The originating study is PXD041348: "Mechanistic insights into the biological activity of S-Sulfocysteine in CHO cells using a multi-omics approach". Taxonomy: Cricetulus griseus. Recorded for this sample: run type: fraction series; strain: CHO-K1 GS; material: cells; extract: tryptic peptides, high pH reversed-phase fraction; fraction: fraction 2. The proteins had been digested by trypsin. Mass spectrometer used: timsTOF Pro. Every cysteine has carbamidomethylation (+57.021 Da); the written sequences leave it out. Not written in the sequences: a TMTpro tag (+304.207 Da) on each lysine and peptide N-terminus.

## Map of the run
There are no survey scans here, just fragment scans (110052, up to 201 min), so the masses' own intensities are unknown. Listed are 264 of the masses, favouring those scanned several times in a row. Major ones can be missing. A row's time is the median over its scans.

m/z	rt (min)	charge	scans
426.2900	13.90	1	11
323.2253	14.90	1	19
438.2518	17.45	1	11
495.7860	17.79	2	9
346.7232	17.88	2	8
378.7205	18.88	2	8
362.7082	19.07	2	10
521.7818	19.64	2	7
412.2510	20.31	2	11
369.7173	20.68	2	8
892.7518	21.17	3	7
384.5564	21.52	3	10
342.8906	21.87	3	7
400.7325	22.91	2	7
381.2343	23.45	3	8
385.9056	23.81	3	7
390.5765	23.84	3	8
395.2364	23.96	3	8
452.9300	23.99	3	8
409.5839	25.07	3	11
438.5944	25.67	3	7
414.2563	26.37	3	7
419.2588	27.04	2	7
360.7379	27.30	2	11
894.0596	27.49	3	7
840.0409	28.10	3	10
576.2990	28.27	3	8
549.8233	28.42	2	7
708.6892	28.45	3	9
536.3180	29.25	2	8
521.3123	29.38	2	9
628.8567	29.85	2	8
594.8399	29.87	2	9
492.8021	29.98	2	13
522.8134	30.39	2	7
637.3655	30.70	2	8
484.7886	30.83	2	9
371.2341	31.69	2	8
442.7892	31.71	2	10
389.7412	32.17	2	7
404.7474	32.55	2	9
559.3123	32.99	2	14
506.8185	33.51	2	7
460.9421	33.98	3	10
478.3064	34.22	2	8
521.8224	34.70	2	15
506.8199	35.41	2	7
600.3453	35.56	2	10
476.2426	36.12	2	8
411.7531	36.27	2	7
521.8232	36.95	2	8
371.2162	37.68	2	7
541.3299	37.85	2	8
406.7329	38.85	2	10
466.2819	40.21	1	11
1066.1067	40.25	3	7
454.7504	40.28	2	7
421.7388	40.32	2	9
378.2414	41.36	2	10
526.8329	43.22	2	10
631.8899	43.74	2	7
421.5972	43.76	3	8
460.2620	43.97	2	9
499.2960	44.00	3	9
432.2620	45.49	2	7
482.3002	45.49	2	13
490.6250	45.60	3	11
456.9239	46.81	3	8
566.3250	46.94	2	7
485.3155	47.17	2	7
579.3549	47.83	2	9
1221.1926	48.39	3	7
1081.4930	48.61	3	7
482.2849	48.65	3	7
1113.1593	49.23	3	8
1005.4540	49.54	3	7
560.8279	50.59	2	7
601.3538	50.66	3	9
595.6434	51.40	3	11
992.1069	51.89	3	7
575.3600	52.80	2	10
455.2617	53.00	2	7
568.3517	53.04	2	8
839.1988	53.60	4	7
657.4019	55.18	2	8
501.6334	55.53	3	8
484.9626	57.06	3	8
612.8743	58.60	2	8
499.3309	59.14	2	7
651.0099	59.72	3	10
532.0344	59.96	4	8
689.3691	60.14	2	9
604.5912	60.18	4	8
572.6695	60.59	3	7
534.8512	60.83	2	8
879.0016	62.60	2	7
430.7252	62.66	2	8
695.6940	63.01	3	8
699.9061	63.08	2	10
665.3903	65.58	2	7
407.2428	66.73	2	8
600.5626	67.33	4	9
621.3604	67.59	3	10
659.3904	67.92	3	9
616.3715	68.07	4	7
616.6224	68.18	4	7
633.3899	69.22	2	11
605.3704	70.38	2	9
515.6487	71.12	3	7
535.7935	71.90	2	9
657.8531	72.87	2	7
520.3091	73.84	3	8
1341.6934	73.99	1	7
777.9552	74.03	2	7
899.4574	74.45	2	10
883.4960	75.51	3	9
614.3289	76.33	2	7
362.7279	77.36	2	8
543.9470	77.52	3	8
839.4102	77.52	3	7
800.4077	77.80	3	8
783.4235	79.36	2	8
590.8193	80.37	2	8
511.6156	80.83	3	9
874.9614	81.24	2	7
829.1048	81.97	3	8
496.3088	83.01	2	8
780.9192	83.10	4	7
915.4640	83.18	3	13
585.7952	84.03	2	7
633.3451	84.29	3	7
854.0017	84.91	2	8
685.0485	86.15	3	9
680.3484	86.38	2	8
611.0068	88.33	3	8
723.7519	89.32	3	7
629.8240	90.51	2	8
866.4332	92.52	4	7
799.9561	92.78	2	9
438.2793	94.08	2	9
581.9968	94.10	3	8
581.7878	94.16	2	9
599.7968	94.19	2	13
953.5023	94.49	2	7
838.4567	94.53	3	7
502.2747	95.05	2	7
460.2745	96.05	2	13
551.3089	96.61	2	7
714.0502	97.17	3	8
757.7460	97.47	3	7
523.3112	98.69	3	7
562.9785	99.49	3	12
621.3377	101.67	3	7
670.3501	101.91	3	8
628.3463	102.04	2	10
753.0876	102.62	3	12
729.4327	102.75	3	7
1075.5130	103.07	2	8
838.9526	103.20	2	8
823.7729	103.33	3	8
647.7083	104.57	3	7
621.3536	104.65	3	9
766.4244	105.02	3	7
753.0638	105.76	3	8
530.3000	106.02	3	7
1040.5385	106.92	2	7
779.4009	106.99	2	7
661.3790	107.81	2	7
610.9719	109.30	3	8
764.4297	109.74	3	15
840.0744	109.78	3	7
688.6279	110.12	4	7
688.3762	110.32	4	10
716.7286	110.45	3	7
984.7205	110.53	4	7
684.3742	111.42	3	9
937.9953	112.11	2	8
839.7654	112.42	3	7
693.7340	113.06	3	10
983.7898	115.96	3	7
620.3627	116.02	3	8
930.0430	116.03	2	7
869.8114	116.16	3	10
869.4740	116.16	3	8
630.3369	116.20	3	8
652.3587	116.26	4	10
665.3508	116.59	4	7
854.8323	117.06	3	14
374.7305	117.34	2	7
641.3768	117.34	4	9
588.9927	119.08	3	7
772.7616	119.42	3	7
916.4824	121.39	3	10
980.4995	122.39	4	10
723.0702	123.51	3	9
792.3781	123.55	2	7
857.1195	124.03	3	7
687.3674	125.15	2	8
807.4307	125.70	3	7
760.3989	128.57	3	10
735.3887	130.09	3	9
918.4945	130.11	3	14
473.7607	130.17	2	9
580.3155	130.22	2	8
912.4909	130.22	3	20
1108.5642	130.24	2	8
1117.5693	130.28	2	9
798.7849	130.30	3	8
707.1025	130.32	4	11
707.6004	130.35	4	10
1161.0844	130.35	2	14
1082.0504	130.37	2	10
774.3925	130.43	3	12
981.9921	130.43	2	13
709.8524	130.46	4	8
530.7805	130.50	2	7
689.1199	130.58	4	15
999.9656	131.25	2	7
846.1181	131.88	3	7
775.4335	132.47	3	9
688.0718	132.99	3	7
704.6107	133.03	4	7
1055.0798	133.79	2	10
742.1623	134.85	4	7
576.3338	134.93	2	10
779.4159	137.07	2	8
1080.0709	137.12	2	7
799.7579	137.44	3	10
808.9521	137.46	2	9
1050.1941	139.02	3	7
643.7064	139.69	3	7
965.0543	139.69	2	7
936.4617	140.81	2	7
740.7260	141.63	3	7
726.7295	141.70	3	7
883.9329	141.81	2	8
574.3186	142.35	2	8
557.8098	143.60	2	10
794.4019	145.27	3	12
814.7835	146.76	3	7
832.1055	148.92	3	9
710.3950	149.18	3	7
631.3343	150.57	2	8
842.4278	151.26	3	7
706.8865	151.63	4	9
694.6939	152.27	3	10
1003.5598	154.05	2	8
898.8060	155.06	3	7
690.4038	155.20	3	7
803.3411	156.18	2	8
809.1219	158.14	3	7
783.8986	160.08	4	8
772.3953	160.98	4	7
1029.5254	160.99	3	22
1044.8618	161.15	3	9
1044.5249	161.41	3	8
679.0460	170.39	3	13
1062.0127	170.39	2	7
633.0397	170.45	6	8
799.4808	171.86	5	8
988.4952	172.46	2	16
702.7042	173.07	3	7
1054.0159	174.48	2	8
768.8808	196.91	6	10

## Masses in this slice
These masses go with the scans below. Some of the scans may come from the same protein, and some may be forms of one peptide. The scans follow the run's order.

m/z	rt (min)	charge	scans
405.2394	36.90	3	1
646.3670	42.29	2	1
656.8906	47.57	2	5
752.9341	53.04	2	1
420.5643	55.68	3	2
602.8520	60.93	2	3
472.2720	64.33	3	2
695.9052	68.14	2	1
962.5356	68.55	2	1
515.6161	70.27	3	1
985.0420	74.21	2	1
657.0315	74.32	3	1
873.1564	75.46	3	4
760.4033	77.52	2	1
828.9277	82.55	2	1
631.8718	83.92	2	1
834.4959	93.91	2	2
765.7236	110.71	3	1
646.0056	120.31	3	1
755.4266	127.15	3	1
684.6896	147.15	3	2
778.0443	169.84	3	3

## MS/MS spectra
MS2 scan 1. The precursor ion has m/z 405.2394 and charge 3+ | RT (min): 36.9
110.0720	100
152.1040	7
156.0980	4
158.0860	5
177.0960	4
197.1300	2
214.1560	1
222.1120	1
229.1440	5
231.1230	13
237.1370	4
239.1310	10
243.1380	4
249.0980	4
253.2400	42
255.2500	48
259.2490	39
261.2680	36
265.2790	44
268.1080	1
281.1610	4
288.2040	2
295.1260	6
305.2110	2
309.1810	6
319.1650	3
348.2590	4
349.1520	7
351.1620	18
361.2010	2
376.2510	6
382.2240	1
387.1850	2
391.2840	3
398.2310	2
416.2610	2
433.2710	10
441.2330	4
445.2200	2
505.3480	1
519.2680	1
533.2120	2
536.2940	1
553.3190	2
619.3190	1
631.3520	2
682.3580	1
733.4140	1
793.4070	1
Ion assignments:
  288.2040 y2
  416.2610 y3
  553.3190 y4
  682.3580 y5
  376.2510 b1
  433.2710 b2
  536.2940 y4-17
  348.2590 a1
  110.0720 imm H
  305.2110 whole tag
Match: AGVEHQLR - almost certain, 98%

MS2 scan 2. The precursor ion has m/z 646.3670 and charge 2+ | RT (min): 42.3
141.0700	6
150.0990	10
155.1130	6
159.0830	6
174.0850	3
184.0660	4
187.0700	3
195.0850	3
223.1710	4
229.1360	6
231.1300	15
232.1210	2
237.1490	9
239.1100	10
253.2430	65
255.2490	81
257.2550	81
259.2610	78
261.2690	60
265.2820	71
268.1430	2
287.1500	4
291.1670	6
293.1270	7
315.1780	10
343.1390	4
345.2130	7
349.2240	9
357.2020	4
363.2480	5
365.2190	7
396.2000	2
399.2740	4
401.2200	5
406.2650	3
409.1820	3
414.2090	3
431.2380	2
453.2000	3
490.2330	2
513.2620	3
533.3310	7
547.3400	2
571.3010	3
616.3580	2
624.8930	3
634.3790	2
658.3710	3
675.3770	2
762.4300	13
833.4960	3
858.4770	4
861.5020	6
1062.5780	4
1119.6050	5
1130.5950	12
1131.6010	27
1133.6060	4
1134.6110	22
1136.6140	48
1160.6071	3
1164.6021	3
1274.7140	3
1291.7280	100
Ion assignments:
  431.2380 y3
  658.3710 y5
  858.4770 y7
  533.3310 b2
  634.3790 b3
  762.4300 b4
  861.5020 b5
  414.2090 y3-17
  616.3580 b3-18
  406.2650 a1
  1291.7280 precursor
Match: EVTQVQQR - highly likely, 90%

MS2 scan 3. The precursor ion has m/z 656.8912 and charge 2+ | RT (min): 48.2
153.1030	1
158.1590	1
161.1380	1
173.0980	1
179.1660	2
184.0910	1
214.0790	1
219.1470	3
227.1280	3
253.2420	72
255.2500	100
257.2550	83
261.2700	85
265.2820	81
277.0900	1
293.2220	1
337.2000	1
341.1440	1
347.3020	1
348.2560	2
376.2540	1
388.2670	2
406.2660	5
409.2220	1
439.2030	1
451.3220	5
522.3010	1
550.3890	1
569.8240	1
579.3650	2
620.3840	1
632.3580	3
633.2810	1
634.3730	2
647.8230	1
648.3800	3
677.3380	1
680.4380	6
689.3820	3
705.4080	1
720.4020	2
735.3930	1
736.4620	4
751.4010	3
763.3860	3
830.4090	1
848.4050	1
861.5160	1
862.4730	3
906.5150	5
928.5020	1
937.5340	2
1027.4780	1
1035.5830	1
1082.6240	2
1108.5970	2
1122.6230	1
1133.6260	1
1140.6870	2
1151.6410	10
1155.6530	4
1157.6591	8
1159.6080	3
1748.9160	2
Ion assignments:
  451.3220 y1
  550.3890 y2
  736.4620 y4
  937.5340 y7
  376.2540 b1
  763.3860 b6
  862.4730 b7
  348.2560 a1
  648.3800 precursor-17^2
Match: AGGSGEVK - highly likely, 90%

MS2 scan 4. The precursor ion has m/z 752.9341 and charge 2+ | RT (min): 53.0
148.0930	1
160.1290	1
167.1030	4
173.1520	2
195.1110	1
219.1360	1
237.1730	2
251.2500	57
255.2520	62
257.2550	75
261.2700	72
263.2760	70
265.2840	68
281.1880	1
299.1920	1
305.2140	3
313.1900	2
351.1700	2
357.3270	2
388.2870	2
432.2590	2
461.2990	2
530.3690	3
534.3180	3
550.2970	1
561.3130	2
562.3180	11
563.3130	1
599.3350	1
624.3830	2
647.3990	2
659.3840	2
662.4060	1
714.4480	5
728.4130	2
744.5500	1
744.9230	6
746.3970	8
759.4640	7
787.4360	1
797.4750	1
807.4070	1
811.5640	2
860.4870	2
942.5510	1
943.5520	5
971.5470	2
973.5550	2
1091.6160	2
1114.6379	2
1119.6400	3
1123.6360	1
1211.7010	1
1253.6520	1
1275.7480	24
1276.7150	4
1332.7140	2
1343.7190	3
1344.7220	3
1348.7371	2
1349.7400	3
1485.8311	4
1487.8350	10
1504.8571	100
Ion assignments: nothing assigned
Match: not identified

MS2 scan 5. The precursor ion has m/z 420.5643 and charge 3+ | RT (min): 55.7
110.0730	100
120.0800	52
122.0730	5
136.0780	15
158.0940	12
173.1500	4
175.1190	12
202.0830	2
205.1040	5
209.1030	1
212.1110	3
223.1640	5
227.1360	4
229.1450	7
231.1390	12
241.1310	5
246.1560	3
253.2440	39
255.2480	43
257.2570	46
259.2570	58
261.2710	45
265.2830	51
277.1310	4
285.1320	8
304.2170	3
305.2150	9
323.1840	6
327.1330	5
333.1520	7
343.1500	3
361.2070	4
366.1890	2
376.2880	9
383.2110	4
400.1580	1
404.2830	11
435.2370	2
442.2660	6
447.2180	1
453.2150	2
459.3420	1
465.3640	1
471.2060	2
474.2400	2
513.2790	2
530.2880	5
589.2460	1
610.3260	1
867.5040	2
Ion assignments:
  175.1190 y1
  246.1560 y2
  383.2110 y3
  530.2880 y4
  404.2830 b1
  158.0940 y1-17
  366.1890 y3-17
  376.2880 a1
  110.0730 imm H
  120.0800 imm F
  305.2150 whole tag
Match: VPNDFHAR - highly likely, 95%

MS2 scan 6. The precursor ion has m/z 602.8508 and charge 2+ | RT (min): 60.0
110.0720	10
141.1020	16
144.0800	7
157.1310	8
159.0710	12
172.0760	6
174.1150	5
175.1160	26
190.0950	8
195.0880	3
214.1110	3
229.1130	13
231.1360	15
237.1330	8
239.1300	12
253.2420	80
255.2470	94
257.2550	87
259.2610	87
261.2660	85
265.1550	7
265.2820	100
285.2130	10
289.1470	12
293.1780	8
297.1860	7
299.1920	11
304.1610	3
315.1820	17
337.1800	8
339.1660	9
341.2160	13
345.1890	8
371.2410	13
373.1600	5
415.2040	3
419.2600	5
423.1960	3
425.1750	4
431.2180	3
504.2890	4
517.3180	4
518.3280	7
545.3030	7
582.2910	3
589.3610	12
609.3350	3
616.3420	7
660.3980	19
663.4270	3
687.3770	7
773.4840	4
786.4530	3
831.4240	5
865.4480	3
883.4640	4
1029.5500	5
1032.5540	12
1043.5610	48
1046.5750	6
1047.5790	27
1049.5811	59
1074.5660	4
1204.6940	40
Ion assignments:
  175.1160 y1
  304.1610 y2
  545.3030 y4
  616.3420 y5
  687.3770 y6
  786.4530 y7
  419.2600 b1
  518.3280 b2
  589.3610 b3
  660.3980 b4
  773.4840 b5
  1204.6940 precursor
Match: NVAALQER - highly likely, 90%

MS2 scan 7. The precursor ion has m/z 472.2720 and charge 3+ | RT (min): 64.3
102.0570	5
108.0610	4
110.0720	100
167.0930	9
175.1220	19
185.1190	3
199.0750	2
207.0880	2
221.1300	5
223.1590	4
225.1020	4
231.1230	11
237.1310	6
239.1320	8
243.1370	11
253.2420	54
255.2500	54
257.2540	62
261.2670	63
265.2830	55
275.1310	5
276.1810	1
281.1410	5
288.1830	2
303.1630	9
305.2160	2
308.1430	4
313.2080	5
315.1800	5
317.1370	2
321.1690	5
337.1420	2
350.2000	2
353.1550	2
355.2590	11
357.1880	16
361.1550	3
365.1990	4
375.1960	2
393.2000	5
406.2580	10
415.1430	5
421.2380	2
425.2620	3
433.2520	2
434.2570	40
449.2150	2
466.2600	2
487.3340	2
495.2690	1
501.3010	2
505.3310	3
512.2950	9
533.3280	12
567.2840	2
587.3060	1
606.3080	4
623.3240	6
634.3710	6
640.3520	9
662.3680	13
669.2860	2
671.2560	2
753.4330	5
Ion assignments:
  425.2620 y3
  512.2950 y4
  640.3520 y5
  753.4330 y6
  434.2570 b1
  533.3280 b2
  662.3680 b3
  495.2690 y4-17
  623.3240 y5-17
  406.2580 a1
  505.3310 a2
  634.3710 a3
  353.1550 int QSH
  110.0720 imm H
  305.2160 whole tag
Match: EVEIQSHLR - almost certain, 99%

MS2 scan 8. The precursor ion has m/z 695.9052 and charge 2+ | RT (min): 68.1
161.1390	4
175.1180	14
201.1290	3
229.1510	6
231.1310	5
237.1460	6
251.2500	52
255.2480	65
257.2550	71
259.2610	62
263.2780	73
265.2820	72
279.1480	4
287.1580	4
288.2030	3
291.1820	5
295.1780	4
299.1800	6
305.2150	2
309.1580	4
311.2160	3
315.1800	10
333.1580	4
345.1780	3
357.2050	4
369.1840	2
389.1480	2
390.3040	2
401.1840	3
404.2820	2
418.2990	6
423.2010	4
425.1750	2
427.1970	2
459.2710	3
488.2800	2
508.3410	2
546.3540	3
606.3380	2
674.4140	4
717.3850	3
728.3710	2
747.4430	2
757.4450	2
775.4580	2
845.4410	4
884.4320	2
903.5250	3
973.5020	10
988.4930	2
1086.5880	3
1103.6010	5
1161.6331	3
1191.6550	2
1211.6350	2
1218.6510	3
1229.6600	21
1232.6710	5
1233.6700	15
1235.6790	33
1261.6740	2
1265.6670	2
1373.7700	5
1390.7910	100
Ion assignments:
  175.1180 y1
  288.2030 y2
  488.2800 y4
  717.3850 y6
  845.4410 y7
  973.5020 y8
  418.2990 b1
  546.3540 b2
  674.4140 b3
  775.4580 b4
  903.5250 b5
  1103.6010 b7
  757.4450 b4-18
  390.3040 a1
  1390.7910 precursor
  305.2150 whole tag
Match: LQQTQAELR - highly likely, 90%

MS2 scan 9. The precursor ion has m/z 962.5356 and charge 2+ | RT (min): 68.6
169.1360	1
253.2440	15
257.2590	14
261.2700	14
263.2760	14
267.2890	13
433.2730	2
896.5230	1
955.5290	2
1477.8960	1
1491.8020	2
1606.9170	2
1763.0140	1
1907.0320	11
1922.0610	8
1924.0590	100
Ion assignments:
  1491.8020 y11
  433.2730 b1
  1477.8960 b8
  1606.9170 b9
  896.5230 b11^2
  1924.0590 precursor
Match: QPVSTVKEEGQN - highly likely, 90%

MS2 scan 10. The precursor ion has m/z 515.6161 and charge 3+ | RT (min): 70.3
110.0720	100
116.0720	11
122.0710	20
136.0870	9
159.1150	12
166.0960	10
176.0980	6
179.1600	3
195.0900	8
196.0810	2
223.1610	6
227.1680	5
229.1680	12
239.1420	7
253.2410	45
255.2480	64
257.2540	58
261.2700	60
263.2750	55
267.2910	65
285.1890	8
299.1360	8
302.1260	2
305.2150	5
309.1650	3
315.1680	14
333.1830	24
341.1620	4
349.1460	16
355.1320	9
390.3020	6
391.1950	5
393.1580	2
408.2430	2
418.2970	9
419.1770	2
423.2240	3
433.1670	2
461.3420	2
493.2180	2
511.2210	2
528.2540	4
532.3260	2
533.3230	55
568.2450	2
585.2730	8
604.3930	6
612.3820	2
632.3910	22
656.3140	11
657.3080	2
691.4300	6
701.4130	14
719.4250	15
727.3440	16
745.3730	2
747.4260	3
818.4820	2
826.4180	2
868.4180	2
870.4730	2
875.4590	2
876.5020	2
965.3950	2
Ion assignments:
  391.1950 y3
  528.2540 y4
  585.2730 y5
  656.3140 y6
  727.3440 y7
  826.4180 y8
  418.2970 b1
  533.3230 b2
  632.3910 b3
  719.4250 b4
  818.4820 b5
  511.2210 y4-17
  568.2450 y5-17
  701.4130 b4-18
  390.3020 a1
  604.3930 a3
  691.4300 a4
  110.0720 imm H
  305.2150 whole tag
Match: IDVSVAAGHTDR - almost certain, 99%

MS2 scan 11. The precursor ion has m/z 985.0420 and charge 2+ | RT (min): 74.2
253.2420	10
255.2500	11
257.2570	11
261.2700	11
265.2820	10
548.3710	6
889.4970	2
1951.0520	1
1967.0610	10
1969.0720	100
Ion assignments:
  548.3710 y2
  889.4970 y5
  1969.0720 precursor
Match: TSQGTLSTPEDPK - about even, 60%

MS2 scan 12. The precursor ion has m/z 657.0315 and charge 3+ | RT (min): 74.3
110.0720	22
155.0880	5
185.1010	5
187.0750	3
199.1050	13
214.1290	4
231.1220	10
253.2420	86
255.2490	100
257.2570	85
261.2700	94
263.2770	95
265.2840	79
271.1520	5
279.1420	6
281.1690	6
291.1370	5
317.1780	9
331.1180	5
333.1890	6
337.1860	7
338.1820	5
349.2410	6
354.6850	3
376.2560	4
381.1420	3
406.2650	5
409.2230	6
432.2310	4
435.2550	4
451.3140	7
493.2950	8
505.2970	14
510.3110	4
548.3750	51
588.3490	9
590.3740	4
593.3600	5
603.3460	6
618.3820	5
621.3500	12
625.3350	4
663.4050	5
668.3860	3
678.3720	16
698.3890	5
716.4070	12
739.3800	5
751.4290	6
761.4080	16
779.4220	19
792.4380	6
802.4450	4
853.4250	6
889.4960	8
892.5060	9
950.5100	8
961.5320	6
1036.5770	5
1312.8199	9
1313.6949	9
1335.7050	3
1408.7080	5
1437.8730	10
Ion assignments:
  451.3140 y1
  548.3750 y2
  663.4050 y3
  792.4380 y4
  889.4960 y5
  406.2650 b1
  493.2950 b2
  621.3500 b3
  678.3720 b4
  779.4220 b5
  892.5060 b6
  603.3460 b3-18
  761.4080 b5-18
  961.5320 b7-18
  593.3600 a3
  751.4290 a5
Match: TSQGTLSTPEDPK - almost certain, 99%

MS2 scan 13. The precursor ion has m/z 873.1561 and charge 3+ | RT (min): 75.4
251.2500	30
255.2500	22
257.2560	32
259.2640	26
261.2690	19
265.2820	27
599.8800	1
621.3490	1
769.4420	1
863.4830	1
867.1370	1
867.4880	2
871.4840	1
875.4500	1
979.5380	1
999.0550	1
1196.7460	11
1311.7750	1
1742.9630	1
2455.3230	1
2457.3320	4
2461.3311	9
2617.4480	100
Against scan 12, this peptide measures about 648.37 Da heavier. Recurring here: that scan's b3. Shifted by that mass: scan 12's y2 to 1196.7460 (y5 here), y3 to 1311.7750 (y6 here).
Ion assignments:
  1196.7460 y5
  1311.7750 y6
  769.4420 y8^2
  863.4830 y10^2
  999.0550 y13^2
  621.3490 b3
  979.5380 b7
  867.4880 precursor-17^3
  2617.4480 precursor
Match: TSQGTLSTPEDPKESK - highly likely, 90%

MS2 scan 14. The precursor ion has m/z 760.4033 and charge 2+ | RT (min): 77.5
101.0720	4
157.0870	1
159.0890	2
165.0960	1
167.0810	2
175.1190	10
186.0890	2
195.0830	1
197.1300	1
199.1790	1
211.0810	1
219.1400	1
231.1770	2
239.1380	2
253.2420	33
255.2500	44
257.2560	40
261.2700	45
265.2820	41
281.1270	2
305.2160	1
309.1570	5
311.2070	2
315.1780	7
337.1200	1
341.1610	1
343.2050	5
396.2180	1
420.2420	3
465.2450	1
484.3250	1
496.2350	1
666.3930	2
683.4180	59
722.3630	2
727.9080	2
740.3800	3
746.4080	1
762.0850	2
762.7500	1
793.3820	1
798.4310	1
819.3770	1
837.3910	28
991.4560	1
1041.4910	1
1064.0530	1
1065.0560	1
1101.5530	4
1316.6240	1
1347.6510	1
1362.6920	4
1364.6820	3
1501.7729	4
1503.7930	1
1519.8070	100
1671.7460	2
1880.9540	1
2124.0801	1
Ion assignments:
  175.1190 y1
  683.4180 y6
  420.2420 b1
  722.3630 b4
  837.3910 b5
  991.4560 b7
  666.3930 y6-17
  819.3770 b5-18
  1519.8070 precursor
  101.0720 imm Q
  305.2160 whole tag
Match: DTSNDPGQLLR - almost certain, 99%

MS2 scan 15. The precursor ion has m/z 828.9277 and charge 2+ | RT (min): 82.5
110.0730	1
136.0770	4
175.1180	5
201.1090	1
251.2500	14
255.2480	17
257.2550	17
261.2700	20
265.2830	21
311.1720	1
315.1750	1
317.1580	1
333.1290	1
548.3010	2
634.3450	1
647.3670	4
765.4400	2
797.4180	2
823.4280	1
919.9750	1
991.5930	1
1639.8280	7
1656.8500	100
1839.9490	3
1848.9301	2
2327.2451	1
Ion assignments:
  175.1180 y1
  634.3450 b3
  797.4180 b4
  1656.8500 precursor
  136.0770 imm Y
Match: TNNYQLSDELR - highly likely, 90%

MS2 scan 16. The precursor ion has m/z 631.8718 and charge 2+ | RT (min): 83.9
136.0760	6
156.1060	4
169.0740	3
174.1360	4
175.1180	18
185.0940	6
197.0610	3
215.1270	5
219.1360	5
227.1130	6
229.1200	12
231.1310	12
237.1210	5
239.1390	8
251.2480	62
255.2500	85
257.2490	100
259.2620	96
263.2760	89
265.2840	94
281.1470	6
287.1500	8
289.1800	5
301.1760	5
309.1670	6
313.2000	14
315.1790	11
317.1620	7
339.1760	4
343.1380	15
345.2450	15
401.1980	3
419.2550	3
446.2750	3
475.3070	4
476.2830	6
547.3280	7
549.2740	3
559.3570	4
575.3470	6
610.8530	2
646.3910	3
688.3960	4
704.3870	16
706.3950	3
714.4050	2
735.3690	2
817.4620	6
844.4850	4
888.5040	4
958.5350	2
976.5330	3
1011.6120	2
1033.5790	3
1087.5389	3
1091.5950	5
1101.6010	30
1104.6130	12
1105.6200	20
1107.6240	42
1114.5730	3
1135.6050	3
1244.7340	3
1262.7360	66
Ion assignments:
  175.1180 y1
  446.2750 y4
  559.3570 y5
  688.3960 y6
  844.4850 y8
  419.2550 b1
  476.2830 b2
  575.3470 b3
  704.3870 b4
  817.4620 b5
  888.5040 b6
  215.1270 y4-17^2
  958.5350 b7-17
  1262.7360 precursor
Match: NGVELASLR - highly likely, 90%

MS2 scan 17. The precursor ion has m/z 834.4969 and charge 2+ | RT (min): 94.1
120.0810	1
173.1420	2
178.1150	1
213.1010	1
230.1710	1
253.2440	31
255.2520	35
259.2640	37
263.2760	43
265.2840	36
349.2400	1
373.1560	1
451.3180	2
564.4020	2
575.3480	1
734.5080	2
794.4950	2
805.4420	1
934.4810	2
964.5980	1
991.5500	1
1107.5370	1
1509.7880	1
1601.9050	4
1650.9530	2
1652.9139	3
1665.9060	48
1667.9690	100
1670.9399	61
Ion assignments:
  451.3180 y1
  564.4020 y2
  734.5080 y4
  964.5980 y6
  575.3480 b3
  805.4420 b5
  934.4810 b6
  1667.9690 precursor
Match: AAQETEGLLK - highly likely, 90%

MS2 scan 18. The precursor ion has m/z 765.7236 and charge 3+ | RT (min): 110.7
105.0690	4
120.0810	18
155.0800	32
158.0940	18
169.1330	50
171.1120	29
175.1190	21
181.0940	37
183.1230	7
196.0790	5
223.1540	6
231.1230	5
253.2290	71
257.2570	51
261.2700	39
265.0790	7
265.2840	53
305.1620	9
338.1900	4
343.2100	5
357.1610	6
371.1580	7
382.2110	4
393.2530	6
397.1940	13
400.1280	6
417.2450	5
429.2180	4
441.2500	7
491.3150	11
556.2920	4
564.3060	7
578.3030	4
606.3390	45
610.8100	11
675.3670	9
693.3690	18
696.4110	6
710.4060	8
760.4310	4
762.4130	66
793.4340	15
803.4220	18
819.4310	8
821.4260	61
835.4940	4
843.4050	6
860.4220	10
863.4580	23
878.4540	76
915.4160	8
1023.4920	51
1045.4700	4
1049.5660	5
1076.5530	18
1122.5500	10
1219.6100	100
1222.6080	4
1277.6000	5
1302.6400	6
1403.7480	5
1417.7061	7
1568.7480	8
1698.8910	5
Ion assignments:
  175.1190 y1
  417.2450 y3
  564.3060 y4
  762.4130 y6
  863.4580 y7
  1023.4920 y8
  1122.5500 y9
  1219.6100 y10
  1417.7061 y12
  491.3150 b2
  606.3390 b3
  693.3690 b4
  821.4260 b5
  878.4540 b6
  1076.5530 b8
  158.0940 y1-17
  1302.6400 y11-18
  675.3670 b4-18
  803.4220 b5-18
  793.4340 a5
  155.0800 int GP
  357.1610 int PVC
  120.0810 imm F
Match: SVDSQGPTPVCTPTFLER - almost certain, 99%

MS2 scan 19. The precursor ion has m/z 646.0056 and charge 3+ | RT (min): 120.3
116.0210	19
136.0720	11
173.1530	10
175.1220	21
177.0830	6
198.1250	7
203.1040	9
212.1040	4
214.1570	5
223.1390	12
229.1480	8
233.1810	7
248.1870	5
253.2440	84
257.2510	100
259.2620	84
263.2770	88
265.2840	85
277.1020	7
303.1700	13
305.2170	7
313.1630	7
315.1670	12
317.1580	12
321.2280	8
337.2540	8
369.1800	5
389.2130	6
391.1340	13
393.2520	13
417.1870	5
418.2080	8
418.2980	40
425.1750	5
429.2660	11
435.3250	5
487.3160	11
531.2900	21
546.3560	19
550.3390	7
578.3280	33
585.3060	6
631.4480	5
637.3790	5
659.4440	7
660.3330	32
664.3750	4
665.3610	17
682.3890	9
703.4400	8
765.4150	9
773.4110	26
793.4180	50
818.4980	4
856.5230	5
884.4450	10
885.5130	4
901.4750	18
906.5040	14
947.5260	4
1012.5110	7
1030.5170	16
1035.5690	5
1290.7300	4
Ion assignments:
  175.1220 y1
  418.2080 y3
  531.2900 y4
  660.3330 y5
  773.4110 y6
  901.4750 y7
  1030.5170 y8
  418.2980 b1
  578.3280 b2
  665.3610 b3
  793.4180 b4
  906.5040 b5
  884.4450 y7-17
  1012.5110 y8-18
  550.3390 a2
  305.2170 whole tag
Match: LCSQLEQLELENR - almost certain, 99%

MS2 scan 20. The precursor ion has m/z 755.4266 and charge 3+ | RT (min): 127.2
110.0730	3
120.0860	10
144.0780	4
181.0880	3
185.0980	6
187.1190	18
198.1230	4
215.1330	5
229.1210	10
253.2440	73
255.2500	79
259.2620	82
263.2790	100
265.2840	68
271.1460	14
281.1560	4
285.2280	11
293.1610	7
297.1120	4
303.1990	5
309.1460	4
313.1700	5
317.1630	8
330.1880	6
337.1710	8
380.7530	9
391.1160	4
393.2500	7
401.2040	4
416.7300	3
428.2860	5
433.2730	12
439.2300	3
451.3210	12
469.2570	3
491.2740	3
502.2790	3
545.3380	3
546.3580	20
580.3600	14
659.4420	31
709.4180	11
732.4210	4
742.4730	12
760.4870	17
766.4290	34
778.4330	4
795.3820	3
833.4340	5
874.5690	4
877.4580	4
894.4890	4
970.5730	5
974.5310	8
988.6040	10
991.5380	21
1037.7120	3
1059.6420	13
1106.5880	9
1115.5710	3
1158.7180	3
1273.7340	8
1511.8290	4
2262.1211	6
Ion assignments:
  451.3210 y1
  580.3600 y2
  766.4290 y4
  894.4890 y5
  991.5380 y6
  433.2730 b1
  546.3580 b2
  659.4420 b3
  760.4870 b4
  988.6040 b6
  1059.6420 b7
  1158.7180 b8
  1273.7340 b9
  877.4580 y5-17
  439.2300 y5-17^2
  742.4730 b4-18
  401.2040 int TLDA
Match: QLLTLDAVDPQGEEK - almost certain, 99%

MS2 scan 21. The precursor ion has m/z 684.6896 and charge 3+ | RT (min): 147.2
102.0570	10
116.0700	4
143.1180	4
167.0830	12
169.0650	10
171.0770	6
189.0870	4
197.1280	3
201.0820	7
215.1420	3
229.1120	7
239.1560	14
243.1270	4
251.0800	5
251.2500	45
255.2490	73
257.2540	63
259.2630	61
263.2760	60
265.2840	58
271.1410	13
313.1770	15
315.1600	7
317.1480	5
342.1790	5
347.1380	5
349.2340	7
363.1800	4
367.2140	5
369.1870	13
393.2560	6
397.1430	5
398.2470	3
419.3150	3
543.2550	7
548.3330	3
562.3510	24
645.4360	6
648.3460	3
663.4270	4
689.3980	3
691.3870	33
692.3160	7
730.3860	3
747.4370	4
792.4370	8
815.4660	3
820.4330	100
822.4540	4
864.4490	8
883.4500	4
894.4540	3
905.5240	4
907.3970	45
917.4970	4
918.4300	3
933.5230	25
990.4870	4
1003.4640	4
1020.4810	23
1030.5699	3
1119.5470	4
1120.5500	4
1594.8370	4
Ion assignments:
  907.3970 y8
  1020.4810 y9
  1119.5470 y10
  562.3510 b3
  691.3870 b4
  820.4330 b5
  933.5230 b6
  342.1790 y3-17
  543.2550 y5-17
  1003.4640 y9-17
  792.4370 a5
  905.5240 a6
  1120.5500 y10+i
Match: SGLEELVLSEMNSPSR - highly likely, 90%

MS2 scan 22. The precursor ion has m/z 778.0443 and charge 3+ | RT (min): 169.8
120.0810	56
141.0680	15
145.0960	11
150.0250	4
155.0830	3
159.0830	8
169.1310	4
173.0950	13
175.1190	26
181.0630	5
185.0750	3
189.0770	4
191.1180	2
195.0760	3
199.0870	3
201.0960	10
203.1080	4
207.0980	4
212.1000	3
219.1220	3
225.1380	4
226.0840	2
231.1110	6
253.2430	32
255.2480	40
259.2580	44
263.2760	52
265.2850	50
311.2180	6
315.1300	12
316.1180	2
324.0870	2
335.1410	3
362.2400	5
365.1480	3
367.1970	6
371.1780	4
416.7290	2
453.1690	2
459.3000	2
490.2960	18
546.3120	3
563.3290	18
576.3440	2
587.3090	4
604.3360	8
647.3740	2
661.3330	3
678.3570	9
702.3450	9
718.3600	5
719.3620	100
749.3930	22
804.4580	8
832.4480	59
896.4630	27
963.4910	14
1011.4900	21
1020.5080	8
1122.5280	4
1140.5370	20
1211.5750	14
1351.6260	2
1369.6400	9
Ion assignments:
  175.1190 y1
  563.3290 y4
  678.3570 y5
  749.3930 y6
  896.4630 y7
  1011.4900 y8
  1140.5370 y9
  1211.5750 y10
  1369.6400 y12
  362.2400 b1
  490.2960 b2
  604.3360 b3
  719.3620 b4
  832.4480 b5
  963.4910 b6
  1020.5080 b7
  661.3330 y5-17
  1122.5280 y9-18
  1351.6260 y12-18
  587.3090 b3-17
  702.3450 b4-17
  576.3440 a3
  804.4580 a5
  315.1300 int ADQ
  120.0810 imm F
Match: GQNDLMGTAEDFADQFLR - almost certain, 99%

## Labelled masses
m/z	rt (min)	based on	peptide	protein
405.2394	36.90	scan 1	AGVEHQLR	Aurka
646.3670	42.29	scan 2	EVTQVQQR	Nifk
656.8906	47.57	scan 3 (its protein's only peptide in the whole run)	AGGSGEVK	Nek1 (rests on one peptide)
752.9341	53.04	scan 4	no label	-
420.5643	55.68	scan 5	VPNDFHAR	Pusl1
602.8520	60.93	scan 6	NVAALQER	GRIP1-associated protein 1 (A0A061HWN7)
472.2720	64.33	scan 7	EVEIQSHLR	Aurka
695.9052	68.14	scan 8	LQQTQAELR	Vars1
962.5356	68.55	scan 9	QPVSTVKEEGQN	Nifk
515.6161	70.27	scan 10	IDVSVAAGHTDR	GRIP1-associated protein 1 (A0A061HWN7)
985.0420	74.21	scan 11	TSQGTLSTPEDPK (uncertain)	Nifk, if the peptide is right
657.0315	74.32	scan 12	TSQGTLSTPEDPK	Nifk
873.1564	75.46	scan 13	TSQGTLSTPEDPKESK	Nifk
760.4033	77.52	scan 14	DTSNDPGQLLR	Otulin
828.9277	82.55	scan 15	TNNYQLSDELR	GRIP1-associated protein 1 (A0A061HWN7)
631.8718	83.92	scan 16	NGVELASLR	GRIP1-associated protein 1 (A0A061HWN7)
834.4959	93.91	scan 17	AAQETEGLLK	Bag5
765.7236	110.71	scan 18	SVDSQGPTPVCTPTFLER	Nifk
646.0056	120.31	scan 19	LCSQLEQLELENR	GRIP1-associated protein 1 (A0A061HWN7)
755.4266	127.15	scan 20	QLLTLDAVDPQGEEK	Bag5
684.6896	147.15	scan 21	SGLEELVLSEMNSPSR	GRIP1-associated protein 1 (A0A061HWN7)
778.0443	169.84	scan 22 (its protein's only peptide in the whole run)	GQNDLMGTAEDFADQFLR	Surf4 (rests on one peptide)

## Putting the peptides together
- Scans 1 and 7: 2 peptides of non-specific serine/threonine protein kinase (Aurka, A0A8C2MAH7). These scans cover residues 182-189 and 191-199 of its 414 residues.
- Scans 2, 9, 12, 13 and 18: 5 peptides of MKI67 FHA domain-interacting nucleolar phosphoprotein (Nifk, G3H134). These scans cover residues 25-32, 197-212, 254-271 and 291-302 of its 321 residues. Scan 11 may belong here too.
- Scans 6, 10, 15, 16, 19 and 21: 6 peptides of GRIP1-associated protein 1 (H671_xg20676, A0A061HWN7). These scans cover residues 22-32, 34-42, 103-115, 143-150, 636-651 and 752-763 of its 836 residues.
- Scans 17 and 20: 2 peptides of BAG family molecular chaperone regulator 5 (Bag5, A0A9J7G020). These scans cover residues 84-93 and 418-432 of its 460 residues.